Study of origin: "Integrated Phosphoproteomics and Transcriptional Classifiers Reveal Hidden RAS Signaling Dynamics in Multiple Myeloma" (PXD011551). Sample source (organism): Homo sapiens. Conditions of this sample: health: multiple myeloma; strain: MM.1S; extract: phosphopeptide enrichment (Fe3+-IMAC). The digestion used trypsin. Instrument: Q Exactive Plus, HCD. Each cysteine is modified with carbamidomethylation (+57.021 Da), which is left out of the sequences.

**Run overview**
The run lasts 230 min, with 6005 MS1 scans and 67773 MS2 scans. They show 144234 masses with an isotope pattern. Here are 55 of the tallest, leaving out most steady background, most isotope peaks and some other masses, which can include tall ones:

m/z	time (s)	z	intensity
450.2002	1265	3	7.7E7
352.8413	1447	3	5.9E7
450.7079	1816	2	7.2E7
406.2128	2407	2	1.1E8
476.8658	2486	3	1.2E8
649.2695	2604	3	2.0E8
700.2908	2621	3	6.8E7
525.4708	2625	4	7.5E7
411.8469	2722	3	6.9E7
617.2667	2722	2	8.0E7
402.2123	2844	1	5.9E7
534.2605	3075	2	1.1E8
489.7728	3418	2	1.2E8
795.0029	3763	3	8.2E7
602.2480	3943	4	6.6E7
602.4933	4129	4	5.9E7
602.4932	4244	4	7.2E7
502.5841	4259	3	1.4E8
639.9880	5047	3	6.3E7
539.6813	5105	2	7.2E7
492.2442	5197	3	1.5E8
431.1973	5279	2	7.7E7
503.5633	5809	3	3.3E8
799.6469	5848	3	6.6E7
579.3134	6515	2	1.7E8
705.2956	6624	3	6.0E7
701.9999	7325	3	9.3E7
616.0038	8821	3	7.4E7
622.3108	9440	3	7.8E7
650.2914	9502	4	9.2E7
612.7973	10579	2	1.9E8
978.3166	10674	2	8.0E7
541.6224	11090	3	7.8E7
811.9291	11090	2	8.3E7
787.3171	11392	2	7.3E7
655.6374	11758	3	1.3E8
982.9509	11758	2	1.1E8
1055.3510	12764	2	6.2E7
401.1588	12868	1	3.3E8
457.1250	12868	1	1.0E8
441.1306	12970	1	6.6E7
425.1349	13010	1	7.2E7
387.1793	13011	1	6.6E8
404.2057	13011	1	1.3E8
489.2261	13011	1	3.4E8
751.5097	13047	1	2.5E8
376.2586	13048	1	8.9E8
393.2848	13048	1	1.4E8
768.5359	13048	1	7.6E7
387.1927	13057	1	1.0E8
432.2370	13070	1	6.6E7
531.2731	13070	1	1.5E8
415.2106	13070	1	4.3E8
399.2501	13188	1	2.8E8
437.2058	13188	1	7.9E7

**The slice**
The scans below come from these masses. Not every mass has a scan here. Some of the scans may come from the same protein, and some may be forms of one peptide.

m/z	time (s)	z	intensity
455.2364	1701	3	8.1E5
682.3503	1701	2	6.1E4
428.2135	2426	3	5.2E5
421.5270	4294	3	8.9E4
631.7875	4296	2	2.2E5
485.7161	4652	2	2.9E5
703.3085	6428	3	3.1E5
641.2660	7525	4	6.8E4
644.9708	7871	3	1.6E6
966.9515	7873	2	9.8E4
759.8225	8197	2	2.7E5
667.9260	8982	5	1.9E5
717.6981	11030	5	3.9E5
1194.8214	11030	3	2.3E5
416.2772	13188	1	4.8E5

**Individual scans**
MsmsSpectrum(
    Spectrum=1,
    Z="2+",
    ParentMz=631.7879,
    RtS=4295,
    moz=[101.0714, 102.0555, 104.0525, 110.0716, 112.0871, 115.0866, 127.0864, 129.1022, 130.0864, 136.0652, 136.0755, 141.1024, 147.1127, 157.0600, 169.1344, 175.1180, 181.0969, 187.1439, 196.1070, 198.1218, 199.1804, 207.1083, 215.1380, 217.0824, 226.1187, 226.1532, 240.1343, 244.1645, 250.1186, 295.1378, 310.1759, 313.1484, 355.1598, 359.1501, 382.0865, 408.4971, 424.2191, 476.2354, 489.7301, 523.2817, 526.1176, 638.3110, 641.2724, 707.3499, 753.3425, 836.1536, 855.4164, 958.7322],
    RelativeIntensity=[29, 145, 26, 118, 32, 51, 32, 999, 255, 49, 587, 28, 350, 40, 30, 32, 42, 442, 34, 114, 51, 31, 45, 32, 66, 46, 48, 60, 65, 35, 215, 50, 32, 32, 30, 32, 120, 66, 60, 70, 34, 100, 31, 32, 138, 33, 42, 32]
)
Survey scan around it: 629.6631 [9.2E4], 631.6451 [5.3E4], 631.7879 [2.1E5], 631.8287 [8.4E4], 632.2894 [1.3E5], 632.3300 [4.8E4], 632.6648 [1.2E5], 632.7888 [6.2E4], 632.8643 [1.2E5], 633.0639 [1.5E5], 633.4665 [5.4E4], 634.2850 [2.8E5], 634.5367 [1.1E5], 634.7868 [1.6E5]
Proposed peptides:
  TLS[+79.9663]KDDVNYK: fairly confident, 95%
From: Phosphatidylserine synthase 1 (PTDSS1, P48651)
Identified fragments: [(129.10, "y1-18"), (136.08, "Imm-Y"), (187.14, "a2"), (147.11, "y1"), (130.09, "y1-17"), (310.18, "y2"), (753.34, "y6"), (424.22, "y3"), (638.31, "y5"), (523.28, "y4"), (215.14, "b2"), (855.42, "b8-98")]

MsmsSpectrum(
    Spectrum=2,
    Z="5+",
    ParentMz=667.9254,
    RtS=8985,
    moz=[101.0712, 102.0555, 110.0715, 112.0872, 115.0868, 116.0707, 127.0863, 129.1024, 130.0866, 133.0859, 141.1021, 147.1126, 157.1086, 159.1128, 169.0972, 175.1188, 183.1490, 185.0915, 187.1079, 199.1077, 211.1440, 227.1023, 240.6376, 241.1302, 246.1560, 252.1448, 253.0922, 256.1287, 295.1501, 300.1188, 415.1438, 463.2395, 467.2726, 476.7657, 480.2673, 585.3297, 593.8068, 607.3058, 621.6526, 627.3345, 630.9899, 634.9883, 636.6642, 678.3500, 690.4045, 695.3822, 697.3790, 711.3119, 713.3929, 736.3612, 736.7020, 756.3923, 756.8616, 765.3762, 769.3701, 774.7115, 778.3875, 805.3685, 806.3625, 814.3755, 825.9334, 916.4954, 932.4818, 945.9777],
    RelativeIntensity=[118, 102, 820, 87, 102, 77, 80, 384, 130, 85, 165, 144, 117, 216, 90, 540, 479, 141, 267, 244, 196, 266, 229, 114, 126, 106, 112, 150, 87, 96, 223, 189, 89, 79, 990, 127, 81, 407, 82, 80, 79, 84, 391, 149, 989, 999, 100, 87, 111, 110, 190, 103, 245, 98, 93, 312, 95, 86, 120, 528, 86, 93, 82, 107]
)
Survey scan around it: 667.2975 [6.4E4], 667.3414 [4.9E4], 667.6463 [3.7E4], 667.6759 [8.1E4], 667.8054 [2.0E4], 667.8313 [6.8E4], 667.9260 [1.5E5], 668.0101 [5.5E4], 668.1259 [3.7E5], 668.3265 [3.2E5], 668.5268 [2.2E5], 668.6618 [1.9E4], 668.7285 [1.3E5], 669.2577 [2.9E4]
Proposed peptides:
  RQLS[+79.9663]IDTRPFRPASEGNPSDDPEPLPAHR: leaning, 70%
  RQLSIDT[+79.9663]RPFRPASEGNPSDDPEPLPAHR: doubtful, 15%
  something unlisted: doubtful, 15%
From: E3 ubiquitin-protein ligase UBR5 (UBR5, O95071)
Identified fragments for the first candidate: [(695.38, "b6-98"), (480.27, "y4"), (690.40, "y6"), (110.07, "Imm-H"), (175.12, "y1"), (240.64, "y4(2+)"), (415.14, "int PSDD"), (463.24, "y4-17"), (256.13, "int PAS"), (101.07, "Imm-Q"), (157.11, "y1-18"), (102.06, "Imm-E"), (300.12, "int PSD"), (916.50, "y8"), (467.27, "b4-98"), (112.09, "Imm-R-17"), (295.15, "y2-17"), (476.77, "b8-98(2+)")]

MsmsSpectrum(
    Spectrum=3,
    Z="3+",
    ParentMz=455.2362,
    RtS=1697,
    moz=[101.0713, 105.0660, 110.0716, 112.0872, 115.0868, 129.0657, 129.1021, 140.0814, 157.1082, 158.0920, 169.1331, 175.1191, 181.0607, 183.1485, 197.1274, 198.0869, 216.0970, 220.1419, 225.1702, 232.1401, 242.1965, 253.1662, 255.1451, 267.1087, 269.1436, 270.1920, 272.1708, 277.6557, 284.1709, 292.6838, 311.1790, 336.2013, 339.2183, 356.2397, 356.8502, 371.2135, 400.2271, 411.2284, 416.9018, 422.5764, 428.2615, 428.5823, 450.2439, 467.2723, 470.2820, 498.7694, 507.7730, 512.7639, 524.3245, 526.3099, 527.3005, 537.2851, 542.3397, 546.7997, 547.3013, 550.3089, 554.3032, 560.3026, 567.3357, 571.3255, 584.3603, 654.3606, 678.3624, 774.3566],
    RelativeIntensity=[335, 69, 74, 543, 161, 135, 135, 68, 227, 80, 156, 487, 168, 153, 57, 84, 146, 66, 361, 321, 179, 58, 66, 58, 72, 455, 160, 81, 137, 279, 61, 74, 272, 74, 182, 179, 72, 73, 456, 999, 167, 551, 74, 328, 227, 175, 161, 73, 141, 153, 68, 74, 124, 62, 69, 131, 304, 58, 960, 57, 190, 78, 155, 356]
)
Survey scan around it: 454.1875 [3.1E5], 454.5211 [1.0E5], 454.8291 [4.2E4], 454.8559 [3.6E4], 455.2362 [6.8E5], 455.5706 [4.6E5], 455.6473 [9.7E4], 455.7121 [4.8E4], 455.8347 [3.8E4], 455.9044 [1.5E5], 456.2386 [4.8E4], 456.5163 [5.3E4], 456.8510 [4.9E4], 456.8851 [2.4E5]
Proposed peptides:
  RIS[+79.9663]QSQPVRGR: fairly confident, 95%
From: E3 ubiquitin-protein ligase UBR5 (UBR5, O95071)
Identified fragments: [(422.58, "parent-98(3+)"), (567.34, "y5-17"), (112.09, "Imm-R-17"), (175.12, "y1"), (270.19, "b2"), (101.07, "Imm-Q"), (467.27, "b4-98"), (232.14, "y2"), (554.30, "b5-98"), (292.68, "y5(2+)"), (157.11, "y1-18"), (470.28, "y4-17"), (584.36, "y5"), (371.21, "y3-17"), (242.20, "a2"), (498.77, "y9-98(2+)"), (169.13, "int PV-28"), (216.10, "int QS"), (284.17, "y5-17(2+)"), (198.09, "int QS-18"), (277.66, "b5-98(2+)"), (158.09, "y1-17"), (400.23, "y7(2+)"), (253.17, "b2-17"), (197.13, "int PV")]

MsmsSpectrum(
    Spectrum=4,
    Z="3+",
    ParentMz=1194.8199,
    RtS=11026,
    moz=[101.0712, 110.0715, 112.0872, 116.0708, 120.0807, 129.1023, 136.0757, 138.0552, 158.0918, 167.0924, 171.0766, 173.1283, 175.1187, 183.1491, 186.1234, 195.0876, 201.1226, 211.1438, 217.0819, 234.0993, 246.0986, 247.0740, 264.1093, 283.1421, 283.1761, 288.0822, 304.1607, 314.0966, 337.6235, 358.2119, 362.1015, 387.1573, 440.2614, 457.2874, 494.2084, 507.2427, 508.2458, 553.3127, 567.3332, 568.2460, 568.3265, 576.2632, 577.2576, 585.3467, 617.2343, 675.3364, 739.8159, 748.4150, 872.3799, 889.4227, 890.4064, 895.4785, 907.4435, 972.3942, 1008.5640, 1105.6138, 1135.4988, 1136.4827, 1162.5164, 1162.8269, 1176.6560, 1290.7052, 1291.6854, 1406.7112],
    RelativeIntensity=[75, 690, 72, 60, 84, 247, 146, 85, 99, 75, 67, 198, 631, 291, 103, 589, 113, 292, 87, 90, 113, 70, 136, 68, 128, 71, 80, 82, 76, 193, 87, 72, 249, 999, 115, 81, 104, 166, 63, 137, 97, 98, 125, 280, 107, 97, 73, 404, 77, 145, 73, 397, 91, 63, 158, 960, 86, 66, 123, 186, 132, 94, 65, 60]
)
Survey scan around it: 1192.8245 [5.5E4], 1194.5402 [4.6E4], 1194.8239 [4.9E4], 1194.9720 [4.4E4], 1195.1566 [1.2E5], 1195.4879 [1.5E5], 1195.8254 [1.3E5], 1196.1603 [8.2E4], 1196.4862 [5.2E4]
Proposed peptides:
  HGS[+79.9663]SRS[+79.9663]VVDMDLDDTDDGDDNAPLFYQPGKR: tentative, 45%
  HGSS[+79.9663]RS[+79.9663]VVDMDLDDTDDGDDNAPLFYQPGKR: doubtful, 35%
  HGS[+79.9663]S[+79.9663]RSVVDMDLDDTDDGDDNAPLFYQPGKR: doubtful, 10%
From: E3 ubiquitin-protein ligase UBR5 (UBR5, O95071)
Identified fragments for the first candidate: [(457.29, "y4"), (1105.61, "y9"), (110.07, "Imm-H"), (175.12, "y1"), (195.09, "b2"), (748.42, "y6"), (895.48, "y7"), (211.14, "int PL"), (183.15, "int PL-28"), (585.35, "y5"), (440.26, "y4-17"), (358.21, "int PLF"), (553.31, "y9(2+)"), (1008.56, "y8"), (136.08, "Imm-Y"), (264.11, "b3-98"), (1176.66, "y10"), (283.18, "int PGK"), (494.21, "b9-98(2+)"), (617.23, "b11-98(2+)"), (186.12, "int GK"), (158.09, "y1-17"), (568.33, "y5-17"), (1290.71, "y11"), (362.10, "int DMD"), (217.08, "int DT"), (120.08, "Imm-F"), (507.24, "b5-98"), (872.38, "b8-98"), (337.62, "b6-98(2+)"), (167.09, "a2"), (101.07, "Imm-Q"), (112.09, "Imm-R-17"), (387.16, "b7-98(2+)"), (288.08, "int DDG"), (247.07, "int DM"), (283.14, "int NAP")]

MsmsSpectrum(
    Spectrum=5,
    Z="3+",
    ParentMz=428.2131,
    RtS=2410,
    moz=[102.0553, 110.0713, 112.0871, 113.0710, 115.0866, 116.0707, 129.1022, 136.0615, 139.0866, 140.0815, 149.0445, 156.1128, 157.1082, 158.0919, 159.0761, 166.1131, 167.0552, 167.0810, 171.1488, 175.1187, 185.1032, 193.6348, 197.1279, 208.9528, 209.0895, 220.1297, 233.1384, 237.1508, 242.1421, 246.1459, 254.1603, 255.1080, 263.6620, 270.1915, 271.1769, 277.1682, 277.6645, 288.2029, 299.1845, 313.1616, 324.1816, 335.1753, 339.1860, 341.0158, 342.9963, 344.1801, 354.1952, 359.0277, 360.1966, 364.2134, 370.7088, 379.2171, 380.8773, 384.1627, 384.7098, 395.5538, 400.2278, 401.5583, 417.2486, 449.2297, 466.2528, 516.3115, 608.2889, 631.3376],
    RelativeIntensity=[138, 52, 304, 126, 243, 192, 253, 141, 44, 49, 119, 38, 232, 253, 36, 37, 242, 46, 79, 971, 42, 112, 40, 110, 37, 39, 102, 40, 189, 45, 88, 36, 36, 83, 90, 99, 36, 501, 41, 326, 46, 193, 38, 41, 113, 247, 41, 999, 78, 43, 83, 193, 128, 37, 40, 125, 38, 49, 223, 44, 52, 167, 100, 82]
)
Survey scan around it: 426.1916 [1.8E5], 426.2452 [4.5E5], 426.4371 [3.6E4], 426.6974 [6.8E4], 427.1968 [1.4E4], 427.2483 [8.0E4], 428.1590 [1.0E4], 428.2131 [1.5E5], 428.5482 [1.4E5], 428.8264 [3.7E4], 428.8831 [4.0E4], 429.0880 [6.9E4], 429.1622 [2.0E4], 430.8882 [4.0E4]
Proposed peptides:
  RRTS[+79.9663]ADVEIR: leaning, 65%
  RRT[+79.9663]SADVEIR: doubtful, 30%
From: Helicase SRCAP (SRCAP, Q6ZRS2)
Identified fragments for the first candidate: [(175.12, "y1"), (288.20, "y2"), (112.09, "Imm-R-17"), (158.09, "y1-17"), (157.11, "b2(2+)"), (417.25, "y3"), (335.18, "b6-98(2+)"), (242.14, "b4-98(2+)"), (516.31, "y4"), (102.06, "Imm-E"), (395.55, "parent-98(3+)"), (271.18, "y2-17"), (270.19, "y2-18"), (631.34, "y5"), (449.23, "b8-98(2+)"), (384.71, "b7-98(2+)"), (384.16, "b6(2+)"), (277.66, "b5-98(2+)")]

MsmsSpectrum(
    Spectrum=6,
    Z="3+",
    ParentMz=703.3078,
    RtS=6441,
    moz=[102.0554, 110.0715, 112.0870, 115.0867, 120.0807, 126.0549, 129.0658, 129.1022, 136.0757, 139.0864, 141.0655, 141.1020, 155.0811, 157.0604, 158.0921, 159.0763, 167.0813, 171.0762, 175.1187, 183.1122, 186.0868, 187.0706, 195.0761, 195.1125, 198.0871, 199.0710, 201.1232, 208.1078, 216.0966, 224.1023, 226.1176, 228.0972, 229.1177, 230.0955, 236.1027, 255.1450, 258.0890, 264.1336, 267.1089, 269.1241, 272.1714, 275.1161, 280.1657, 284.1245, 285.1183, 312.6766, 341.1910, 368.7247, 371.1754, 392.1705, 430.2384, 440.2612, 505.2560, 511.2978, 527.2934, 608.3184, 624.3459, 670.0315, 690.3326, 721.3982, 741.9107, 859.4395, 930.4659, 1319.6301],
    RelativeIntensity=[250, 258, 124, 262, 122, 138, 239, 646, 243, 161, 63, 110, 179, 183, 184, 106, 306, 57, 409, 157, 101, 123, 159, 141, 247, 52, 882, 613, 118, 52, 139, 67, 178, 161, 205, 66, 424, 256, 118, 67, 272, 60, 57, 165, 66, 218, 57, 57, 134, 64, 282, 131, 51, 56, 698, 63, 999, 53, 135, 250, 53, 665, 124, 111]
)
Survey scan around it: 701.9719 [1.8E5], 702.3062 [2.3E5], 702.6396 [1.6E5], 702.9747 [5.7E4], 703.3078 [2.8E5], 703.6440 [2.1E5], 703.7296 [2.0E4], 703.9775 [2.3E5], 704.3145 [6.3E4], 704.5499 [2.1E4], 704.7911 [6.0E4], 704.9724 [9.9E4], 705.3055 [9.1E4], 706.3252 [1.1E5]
Proposed peptides:
  AGSSPCLGSSSAASS[+79.9663]PPPPASR: tentative, 45%
  AGSSPCLGSSSAAS[+79.9663]SPPPPASR: doubtful, 30%
  something unlisted: doubtful, 25%
From: Helicase SRCAP (SRCAP, Q6ZRS2), if the peptide is right
Identified fragments for the first candidate: [(624.35, "y6"), (527.29, "y5"), (175.12, "y1"), (430.24, "y4"), (721.40, "y7"), (198.09, "b3-18"), (129.07, "b2"), (312.68, "y6(2+)"), (158.09, "y1-17"), (371.18, "int PCL"), (112.09, "Imm-R-17"), (216.10, "b3"), (285.12, "b4-18"), (255.15, "y5-18(2+)")]

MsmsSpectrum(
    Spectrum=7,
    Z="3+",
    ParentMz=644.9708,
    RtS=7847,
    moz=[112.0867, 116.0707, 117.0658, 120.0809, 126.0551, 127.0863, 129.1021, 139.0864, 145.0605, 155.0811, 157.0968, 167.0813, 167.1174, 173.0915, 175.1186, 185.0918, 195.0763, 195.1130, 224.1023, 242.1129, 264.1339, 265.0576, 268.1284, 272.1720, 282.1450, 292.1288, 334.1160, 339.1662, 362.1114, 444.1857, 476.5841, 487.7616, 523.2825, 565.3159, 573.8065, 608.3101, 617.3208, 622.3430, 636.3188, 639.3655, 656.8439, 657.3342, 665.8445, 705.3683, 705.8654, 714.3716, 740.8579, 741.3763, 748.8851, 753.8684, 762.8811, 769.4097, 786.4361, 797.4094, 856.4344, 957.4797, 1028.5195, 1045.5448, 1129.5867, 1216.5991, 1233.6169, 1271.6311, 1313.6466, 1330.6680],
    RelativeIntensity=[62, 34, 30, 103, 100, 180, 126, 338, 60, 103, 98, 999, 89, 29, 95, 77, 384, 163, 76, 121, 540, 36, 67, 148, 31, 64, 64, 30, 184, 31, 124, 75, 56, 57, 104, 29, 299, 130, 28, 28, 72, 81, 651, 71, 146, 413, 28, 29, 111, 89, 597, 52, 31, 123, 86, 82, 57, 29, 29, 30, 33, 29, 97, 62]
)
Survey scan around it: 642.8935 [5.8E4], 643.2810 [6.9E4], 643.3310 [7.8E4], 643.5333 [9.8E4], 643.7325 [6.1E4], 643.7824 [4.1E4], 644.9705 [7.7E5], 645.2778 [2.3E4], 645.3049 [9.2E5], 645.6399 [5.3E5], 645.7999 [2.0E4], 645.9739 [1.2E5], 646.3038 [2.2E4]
Proposed peptides:
  SGPPS[+79.9663]PPSTATSFGGPRPR: confident, 99%
From: Helicase SRCAP (SRCAP, Q6ZRS2)
Identified fragments: [(167.08, "int PS-18"), (665.84, "y13(2+)"), (264.13, "int PPS-18"), (714.37, "y14(2+)"), (617.32, "y12(2+)"), (362.11, "int PPS[+79.9663]"), (127.09, "int GP-28"), (195.11, "int PP"), (272.17, "y2"), (705.87, "y14-17(2+)"), (622.34, "y6-17"), (797.41, "y16-98(2+)"), (242.11, "b3"), (748.89, "y15-98(2+)"), (573.81, "y11(2+)"), (120.08, "Imm-F"), (155.08, "int GP"), (157.10, "int PS-28"), (1313.65, "y13-17"), (175.12, "y1"), (167.12, "int PP-28"), (856.43, "y8-17"), (957.48, "y9-17"), (657.33, "y13-17(2+)"), (185.09, "int PS"), (224.10, "b3-18"), (487.76, "y9(2+)"), (656.84, "y13-18(2+)"), (705.37, "y14-18(2+)"), (292.13, "int SFG"), (112.09, "Imm-R-17"), (1330.67, "y13"), (145.06, "b2"), (1028.52, "y10-17"), (565.32, "y5-17"), (523.28, "y10(2+)"), (769.41, "y7-17"), (265.06, "int PS[+79.9663]"), (1233.62, "y12"), (282.15, "int PPS"), (786.44, "y7"), (339.17, "b4"), (1216.60, "y12-17"), (117.07, "a2"), (1129.59, "y11-17"), (608.31, "y12-18(2+)"), (1045.54, "y10"), (173.09, "int TA"), (639.37, "y6")]

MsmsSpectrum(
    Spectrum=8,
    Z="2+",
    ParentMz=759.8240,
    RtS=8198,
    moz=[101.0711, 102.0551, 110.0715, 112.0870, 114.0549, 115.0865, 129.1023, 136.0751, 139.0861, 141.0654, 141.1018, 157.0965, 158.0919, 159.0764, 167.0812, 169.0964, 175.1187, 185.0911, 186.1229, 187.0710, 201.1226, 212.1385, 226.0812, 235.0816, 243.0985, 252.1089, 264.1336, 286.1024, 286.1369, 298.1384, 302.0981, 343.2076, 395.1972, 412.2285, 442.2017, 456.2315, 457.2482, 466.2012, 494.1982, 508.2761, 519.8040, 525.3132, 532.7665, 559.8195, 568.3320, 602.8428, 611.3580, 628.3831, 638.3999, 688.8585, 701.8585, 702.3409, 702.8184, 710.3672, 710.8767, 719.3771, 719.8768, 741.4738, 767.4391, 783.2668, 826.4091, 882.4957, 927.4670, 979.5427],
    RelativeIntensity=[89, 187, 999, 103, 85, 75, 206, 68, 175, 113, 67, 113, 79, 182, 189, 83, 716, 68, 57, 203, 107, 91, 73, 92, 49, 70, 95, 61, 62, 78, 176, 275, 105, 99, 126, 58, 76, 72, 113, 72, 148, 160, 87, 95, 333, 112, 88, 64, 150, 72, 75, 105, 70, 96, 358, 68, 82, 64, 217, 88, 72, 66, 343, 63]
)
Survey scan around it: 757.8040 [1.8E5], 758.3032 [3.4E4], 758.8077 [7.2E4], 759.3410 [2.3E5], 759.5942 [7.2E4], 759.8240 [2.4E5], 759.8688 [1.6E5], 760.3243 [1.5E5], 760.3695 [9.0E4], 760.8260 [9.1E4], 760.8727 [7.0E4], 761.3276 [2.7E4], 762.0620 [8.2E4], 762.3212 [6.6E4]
Proposed peptides:
  [+42.0106]-AENHCELLS[+79.9663]PAR: confident, 99%
From: BTB/POZ domain-containing protein KCTD5 (KCTD5, Q9NXV2)
Identified fragments: [(110.07, "Imm-H"), (175.12, "y1"), (927.47, "y8-98"), (343.21, "y3"), (767.44, "y7-98"), (102.06, "Imm-E"), (525.31, "y5-98"), (638.40, "y6-98"), (494.20, "b4"), (112.09, "Imm-R-17"), (412.23, "y4-98"), (783.27, "b6"), (532.77, "y9-98(2+)"), (114.05, "b1"), (158.09, "y1-17"), (466.20, "a4"), (243.10, "b2")]

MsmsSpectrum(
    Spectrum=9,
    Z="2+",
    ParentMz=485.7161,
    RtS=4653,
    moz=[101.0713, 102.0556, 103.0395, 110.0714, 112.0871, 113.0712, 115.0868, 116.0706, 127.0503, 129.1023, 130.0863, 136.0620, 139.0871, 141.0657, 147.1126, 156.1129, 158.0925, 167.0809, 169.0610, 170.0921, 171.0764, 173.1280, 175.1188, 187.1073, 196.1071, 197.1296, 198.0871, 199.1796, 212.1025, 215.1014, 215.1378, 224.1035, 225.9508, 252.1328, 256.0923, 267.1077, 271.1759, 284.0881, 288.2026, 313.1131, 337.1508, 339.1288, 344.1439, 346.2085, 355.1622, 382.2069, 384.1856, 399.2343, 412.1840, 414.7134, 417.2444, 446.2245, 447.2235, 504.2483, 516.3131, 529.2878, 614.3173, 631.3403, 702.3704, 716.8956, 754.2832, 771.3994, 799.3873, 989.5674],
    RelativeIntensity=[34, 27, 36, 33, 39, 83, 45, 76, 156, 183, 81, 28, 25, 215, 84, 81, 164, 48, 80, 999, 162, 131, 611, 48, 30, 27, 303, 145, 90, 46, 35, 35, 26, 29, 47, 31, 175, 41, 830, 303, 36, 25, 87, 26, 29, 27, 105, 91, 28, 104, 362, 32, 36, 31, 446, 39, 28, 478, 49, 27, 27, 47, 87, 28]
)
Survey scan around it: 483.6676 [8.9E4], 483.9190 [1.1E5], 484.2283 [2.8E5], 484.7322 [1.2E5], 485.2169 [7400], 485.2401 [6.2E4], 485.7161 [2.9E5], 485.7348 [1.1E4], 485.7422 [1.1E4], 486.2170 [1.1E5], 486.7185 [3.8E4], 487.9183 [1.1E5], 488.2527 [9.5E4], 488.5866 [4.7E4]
Proposed peptides:
  TS[+79.9663]ADVEIR: fairly confident, 95%
  T[+79.9663]SADVEIR: doubtful, 5%
From: Helicase SRCAP (SRCAP, Q6ZRS2)
Identified fragments for the first candidate: [(288.20, "y2"), (175.12, "y1"), (631.34, "y5"), (516.31, "y4"), (417.24, "y3"), (271.18, "y2-17"), (158.09, "y1-17"), (171.08, "b2-98"), (399.23, "y3-18"), (344.14, "int DVE"), (702.37, "y6"), (187.11, "int DV-28"), (771.40, "y7-98"), (215.10, "int DV"), (112.09, "Imm-R-17"), (614.32, "y5-17"), (102.06, "Imm-E")]

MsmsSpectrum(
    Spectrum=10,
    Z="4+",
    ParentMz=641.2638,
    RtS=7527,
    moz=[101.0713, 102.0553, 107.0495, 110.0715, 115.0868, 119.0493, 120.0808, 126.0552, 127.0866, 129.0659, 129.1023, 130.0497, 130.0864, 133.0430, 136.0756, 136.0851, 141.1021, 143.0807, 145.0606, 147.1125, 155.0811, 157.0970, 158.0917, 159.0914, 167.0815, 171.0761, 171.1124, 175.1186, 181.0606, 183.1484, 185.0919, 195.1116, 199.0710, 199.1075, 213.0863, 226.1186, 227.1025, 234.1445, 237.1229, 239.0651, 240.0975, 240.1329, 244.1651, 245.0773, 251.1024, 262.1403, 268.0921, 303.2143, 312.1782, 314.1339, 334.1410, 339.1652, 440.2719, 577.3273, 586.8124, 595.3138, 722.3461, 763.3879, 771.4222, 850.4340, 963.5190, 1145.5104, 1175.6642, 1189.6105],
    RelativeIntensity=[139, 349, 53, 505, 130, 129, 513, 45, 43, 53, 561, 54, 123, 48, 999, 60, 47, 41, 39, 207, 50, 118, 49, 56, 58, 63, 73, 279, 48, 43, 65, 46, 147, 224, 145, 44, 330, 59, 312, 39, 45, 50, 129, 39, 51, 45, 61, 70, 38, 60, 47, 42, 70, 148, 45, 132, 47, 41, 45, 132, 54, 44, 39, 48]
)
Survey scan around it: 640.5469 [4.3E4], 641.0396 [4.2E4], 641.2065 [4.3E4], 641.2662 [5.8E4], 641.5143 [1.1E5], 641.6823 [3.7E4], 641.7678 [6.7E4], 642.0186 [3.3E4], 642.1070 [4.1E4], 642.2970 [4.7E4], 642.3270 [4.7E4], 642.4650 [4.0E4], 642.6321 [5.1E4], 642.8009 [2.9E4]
Proposed peptides:
  TYS[+79.9663]ECEDGTYSPEISWHHRK: doubtful, 30%
  TYSECEDGTYS[+79.9663]PEISWHHRK: doubtful, 30%
  T[+79.9663]YSECEDGTYSPEISWHHRK: doubtful, 10%
  TYSECEDGTY[+79.9663]SPEISWHHRK: doubtful, 10%
  something unlisted: doubtful, 20%
From: Phosphatidylserine synthase 1 (PTDSS1, P48651), if the peptide is right
Identified fragments for the first candidate: [(136.08, "Imm-Y"), (129.10, "y1-18"), (110.07, "Imm-H"), (102.06, "Imm-E"), (237.12, "a2"), (147.11, "y1"), (577.33, "y4"), (595.31, "y9(2+)"), (850.43, "y6"), (130.09, "y1-17"), (303.21, "y2"), (440.27, "y3"), (314.13, "int SPE"), (159.09, "Imm-W"), (963.52, "y7"), (1189.61, "y9"), (133.04, "Imm-C(cam)"), (334.14, "b3-98")]

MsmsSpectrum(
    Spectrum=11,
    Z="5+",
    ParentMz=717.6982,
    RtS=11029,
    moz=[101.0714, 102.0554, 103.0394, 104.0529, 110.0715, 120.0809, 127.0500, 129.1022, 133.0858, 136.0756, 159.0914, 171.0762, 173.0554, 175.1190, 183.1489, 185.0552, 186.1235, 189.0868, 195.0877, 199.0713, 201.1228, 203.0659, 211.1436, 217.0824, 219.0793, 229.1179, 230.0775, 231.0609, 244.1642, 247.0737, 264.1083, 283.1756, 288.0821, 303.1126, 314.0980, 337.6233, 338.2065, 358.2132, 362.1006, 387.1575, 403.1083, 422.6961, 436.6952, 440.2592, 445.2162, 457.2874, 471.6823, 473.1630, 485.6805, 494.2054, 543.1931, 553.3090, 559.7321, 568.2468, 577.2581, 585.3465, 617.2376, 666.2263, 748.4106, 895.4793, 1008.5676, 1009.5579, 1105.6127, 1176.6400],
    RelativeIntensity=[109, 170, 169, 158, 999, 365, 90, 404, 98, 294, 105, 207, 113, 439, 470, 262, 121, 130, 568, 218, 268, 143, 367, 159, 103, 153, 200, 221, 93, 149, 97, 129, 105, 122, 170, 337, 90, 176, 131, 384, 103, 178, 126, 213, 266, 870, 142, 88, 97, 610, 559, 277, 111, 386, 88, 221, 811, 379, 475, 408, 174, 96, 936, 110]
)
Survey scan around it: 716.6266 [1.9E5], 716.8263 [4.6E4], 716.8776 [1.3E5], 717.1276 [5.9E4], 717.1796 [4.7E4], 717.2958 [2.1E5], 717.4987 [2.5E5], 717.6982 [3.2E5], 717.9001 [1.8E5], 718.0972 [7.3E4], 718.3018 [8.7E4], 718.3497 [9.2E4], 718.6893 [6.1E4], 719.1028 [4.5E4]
Proposed peptides:
  HGS[+79.9663]SRS[+79.9663]VVDMDLDDTDDGDDNAPLFYQPGKR isolated at M+2: tentative, 45%
  HGSS[+79.9663]RS[+79.9663]VVDMDLDDTDDGDDNAPLFYQPGKR isolated at M+2: tentative, 40%
  HGS[+79.9663]S[+79.9663]RSVVDMDLDDTDDGDDNAPLFYQPGKR isolated at M+2: doubtful, 10%
From: E3 ubiquitin-protein ligase UBR5 (UBR5, O95071)
Identified fragments for the first candidate: [(110.07, "Imm-H"), (1105.61, "y9"), (457.29, "y4"), (617.24, "b11-98(2+)"), (494.21, "b9-98(2+)"), (195.09, "b2"), (543.19, "b9(2+)"), (748.41, "y6"), (183.15, "int PL-28"), (175.12, "y1"), (895.48, "y7"), (387.16, "b7-98(2+)"), (666.23, "b11(2+)"), (211.14, "int PL"), (120.08, "Imm-F"), (337.62, "b6-98(2+)"), (136.08, "Imm-Y"), (553.31, "y9(2+)"), (201.12, "int DL-28"), (585.35, "y5"), (231.06, "int DD"), (199.07, "int DT-18"), (440.26, "y4-17"), (230.08, "int DN"), (358.21, "int PLF"), (1008.57, "y8"), (217.08, "int DT"), (104.05, "Imm-M"), (229.12, "int DL"), (247.07, "int DM"), (203.07, "int DD-28"), (362.10, "int DMD"), (189.09, "int DT-28"), (283.18, "int PGK"), (436.70, "b8-98(2+)"), (303.11, "b5(2+)"), (186.12, "int GK"), (173.06, "int DG"), (1176.64, "y10"), (101.07, "Imm-Q"), (288.08, "int DDG"), (219.08, "int DM-28"), (403.11, "int DDGD"), (485.68, "b8(2+)"), (264.11, "b3-98")]

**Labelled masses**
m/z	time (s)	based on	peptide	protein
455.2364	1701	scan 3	RIS[+79.9663]QSQPVRGR	UBR5
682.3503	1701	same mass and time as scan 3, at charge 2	RIS[+79.9663]QSQPVRGR	UBR5
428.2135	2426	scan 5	RRTS[+79.9663]ADVEIR (site uncertain)	SRCAP
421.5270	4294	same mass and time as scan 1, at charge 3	TLS[+79.9663]KDDVNYK	PTDSS1
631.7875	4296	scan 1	TLS[+79.9663]KDDVNYK	PTDSS1
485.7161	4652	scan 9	TS[+79.9663]ADVEIR (site uncertain)	SRCAP
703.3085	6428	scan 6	AGSSPCLGSSSAASS[+79.9663]PPPPASR (only a guess)	SRCAP, if the peptide is right
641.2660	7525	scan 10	TYS[+79.9663]ECEDGTYSPEISWHHRK (only a guess)	PTDSS1, if the peptide is right
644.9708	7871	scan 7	SGPPS[+79.9663]PPSTATSFGGPRPR	SRCAP
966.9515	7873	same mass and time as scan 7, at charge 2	SGPPS[+79.9663]PPSTATSFGGPRPR	SRCAP
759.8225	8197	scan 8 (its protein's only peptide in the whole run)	[+42.0106]-AENHCELLS[+79.9663]PAR	KCTD5 (rests on one peptide)
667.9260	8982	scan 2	RQLS[+79.9663]IDTRPFRPASEGNPSDDPEPLPAHR (site uncertain)	UBR5
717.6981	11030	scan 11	HGS[+79.9663]SRS[+79.9663]VVDMDLDDTDDGDDNAPLFYQPGKR isolated at M+2 (site uncertain)	UBR5
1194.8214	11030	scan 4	HGS[+79.9663]SRS[+79.9663]VVDMDLDDTDDGDDNAPLFYQPGKR (site uncertain)	UBR5
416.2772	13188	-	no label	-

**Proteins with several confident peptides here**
- Scans 2, 3, 4 and 11: 3 peptides of E3 ubiquitin-protein ligase UBR5 (UBR5, O95071). These scans cover residues 1547-1557, 2366-2394 and 2481-2511 of its 2799 residues.
- Scans 5, 7 and 9: 3 peptides of Helicase SRCAP (SRCAP, Q6ZRS2). These scans cover residues 1855-1873 and 2722-2731 of its 3230 residues. Scan 6 may belong here too.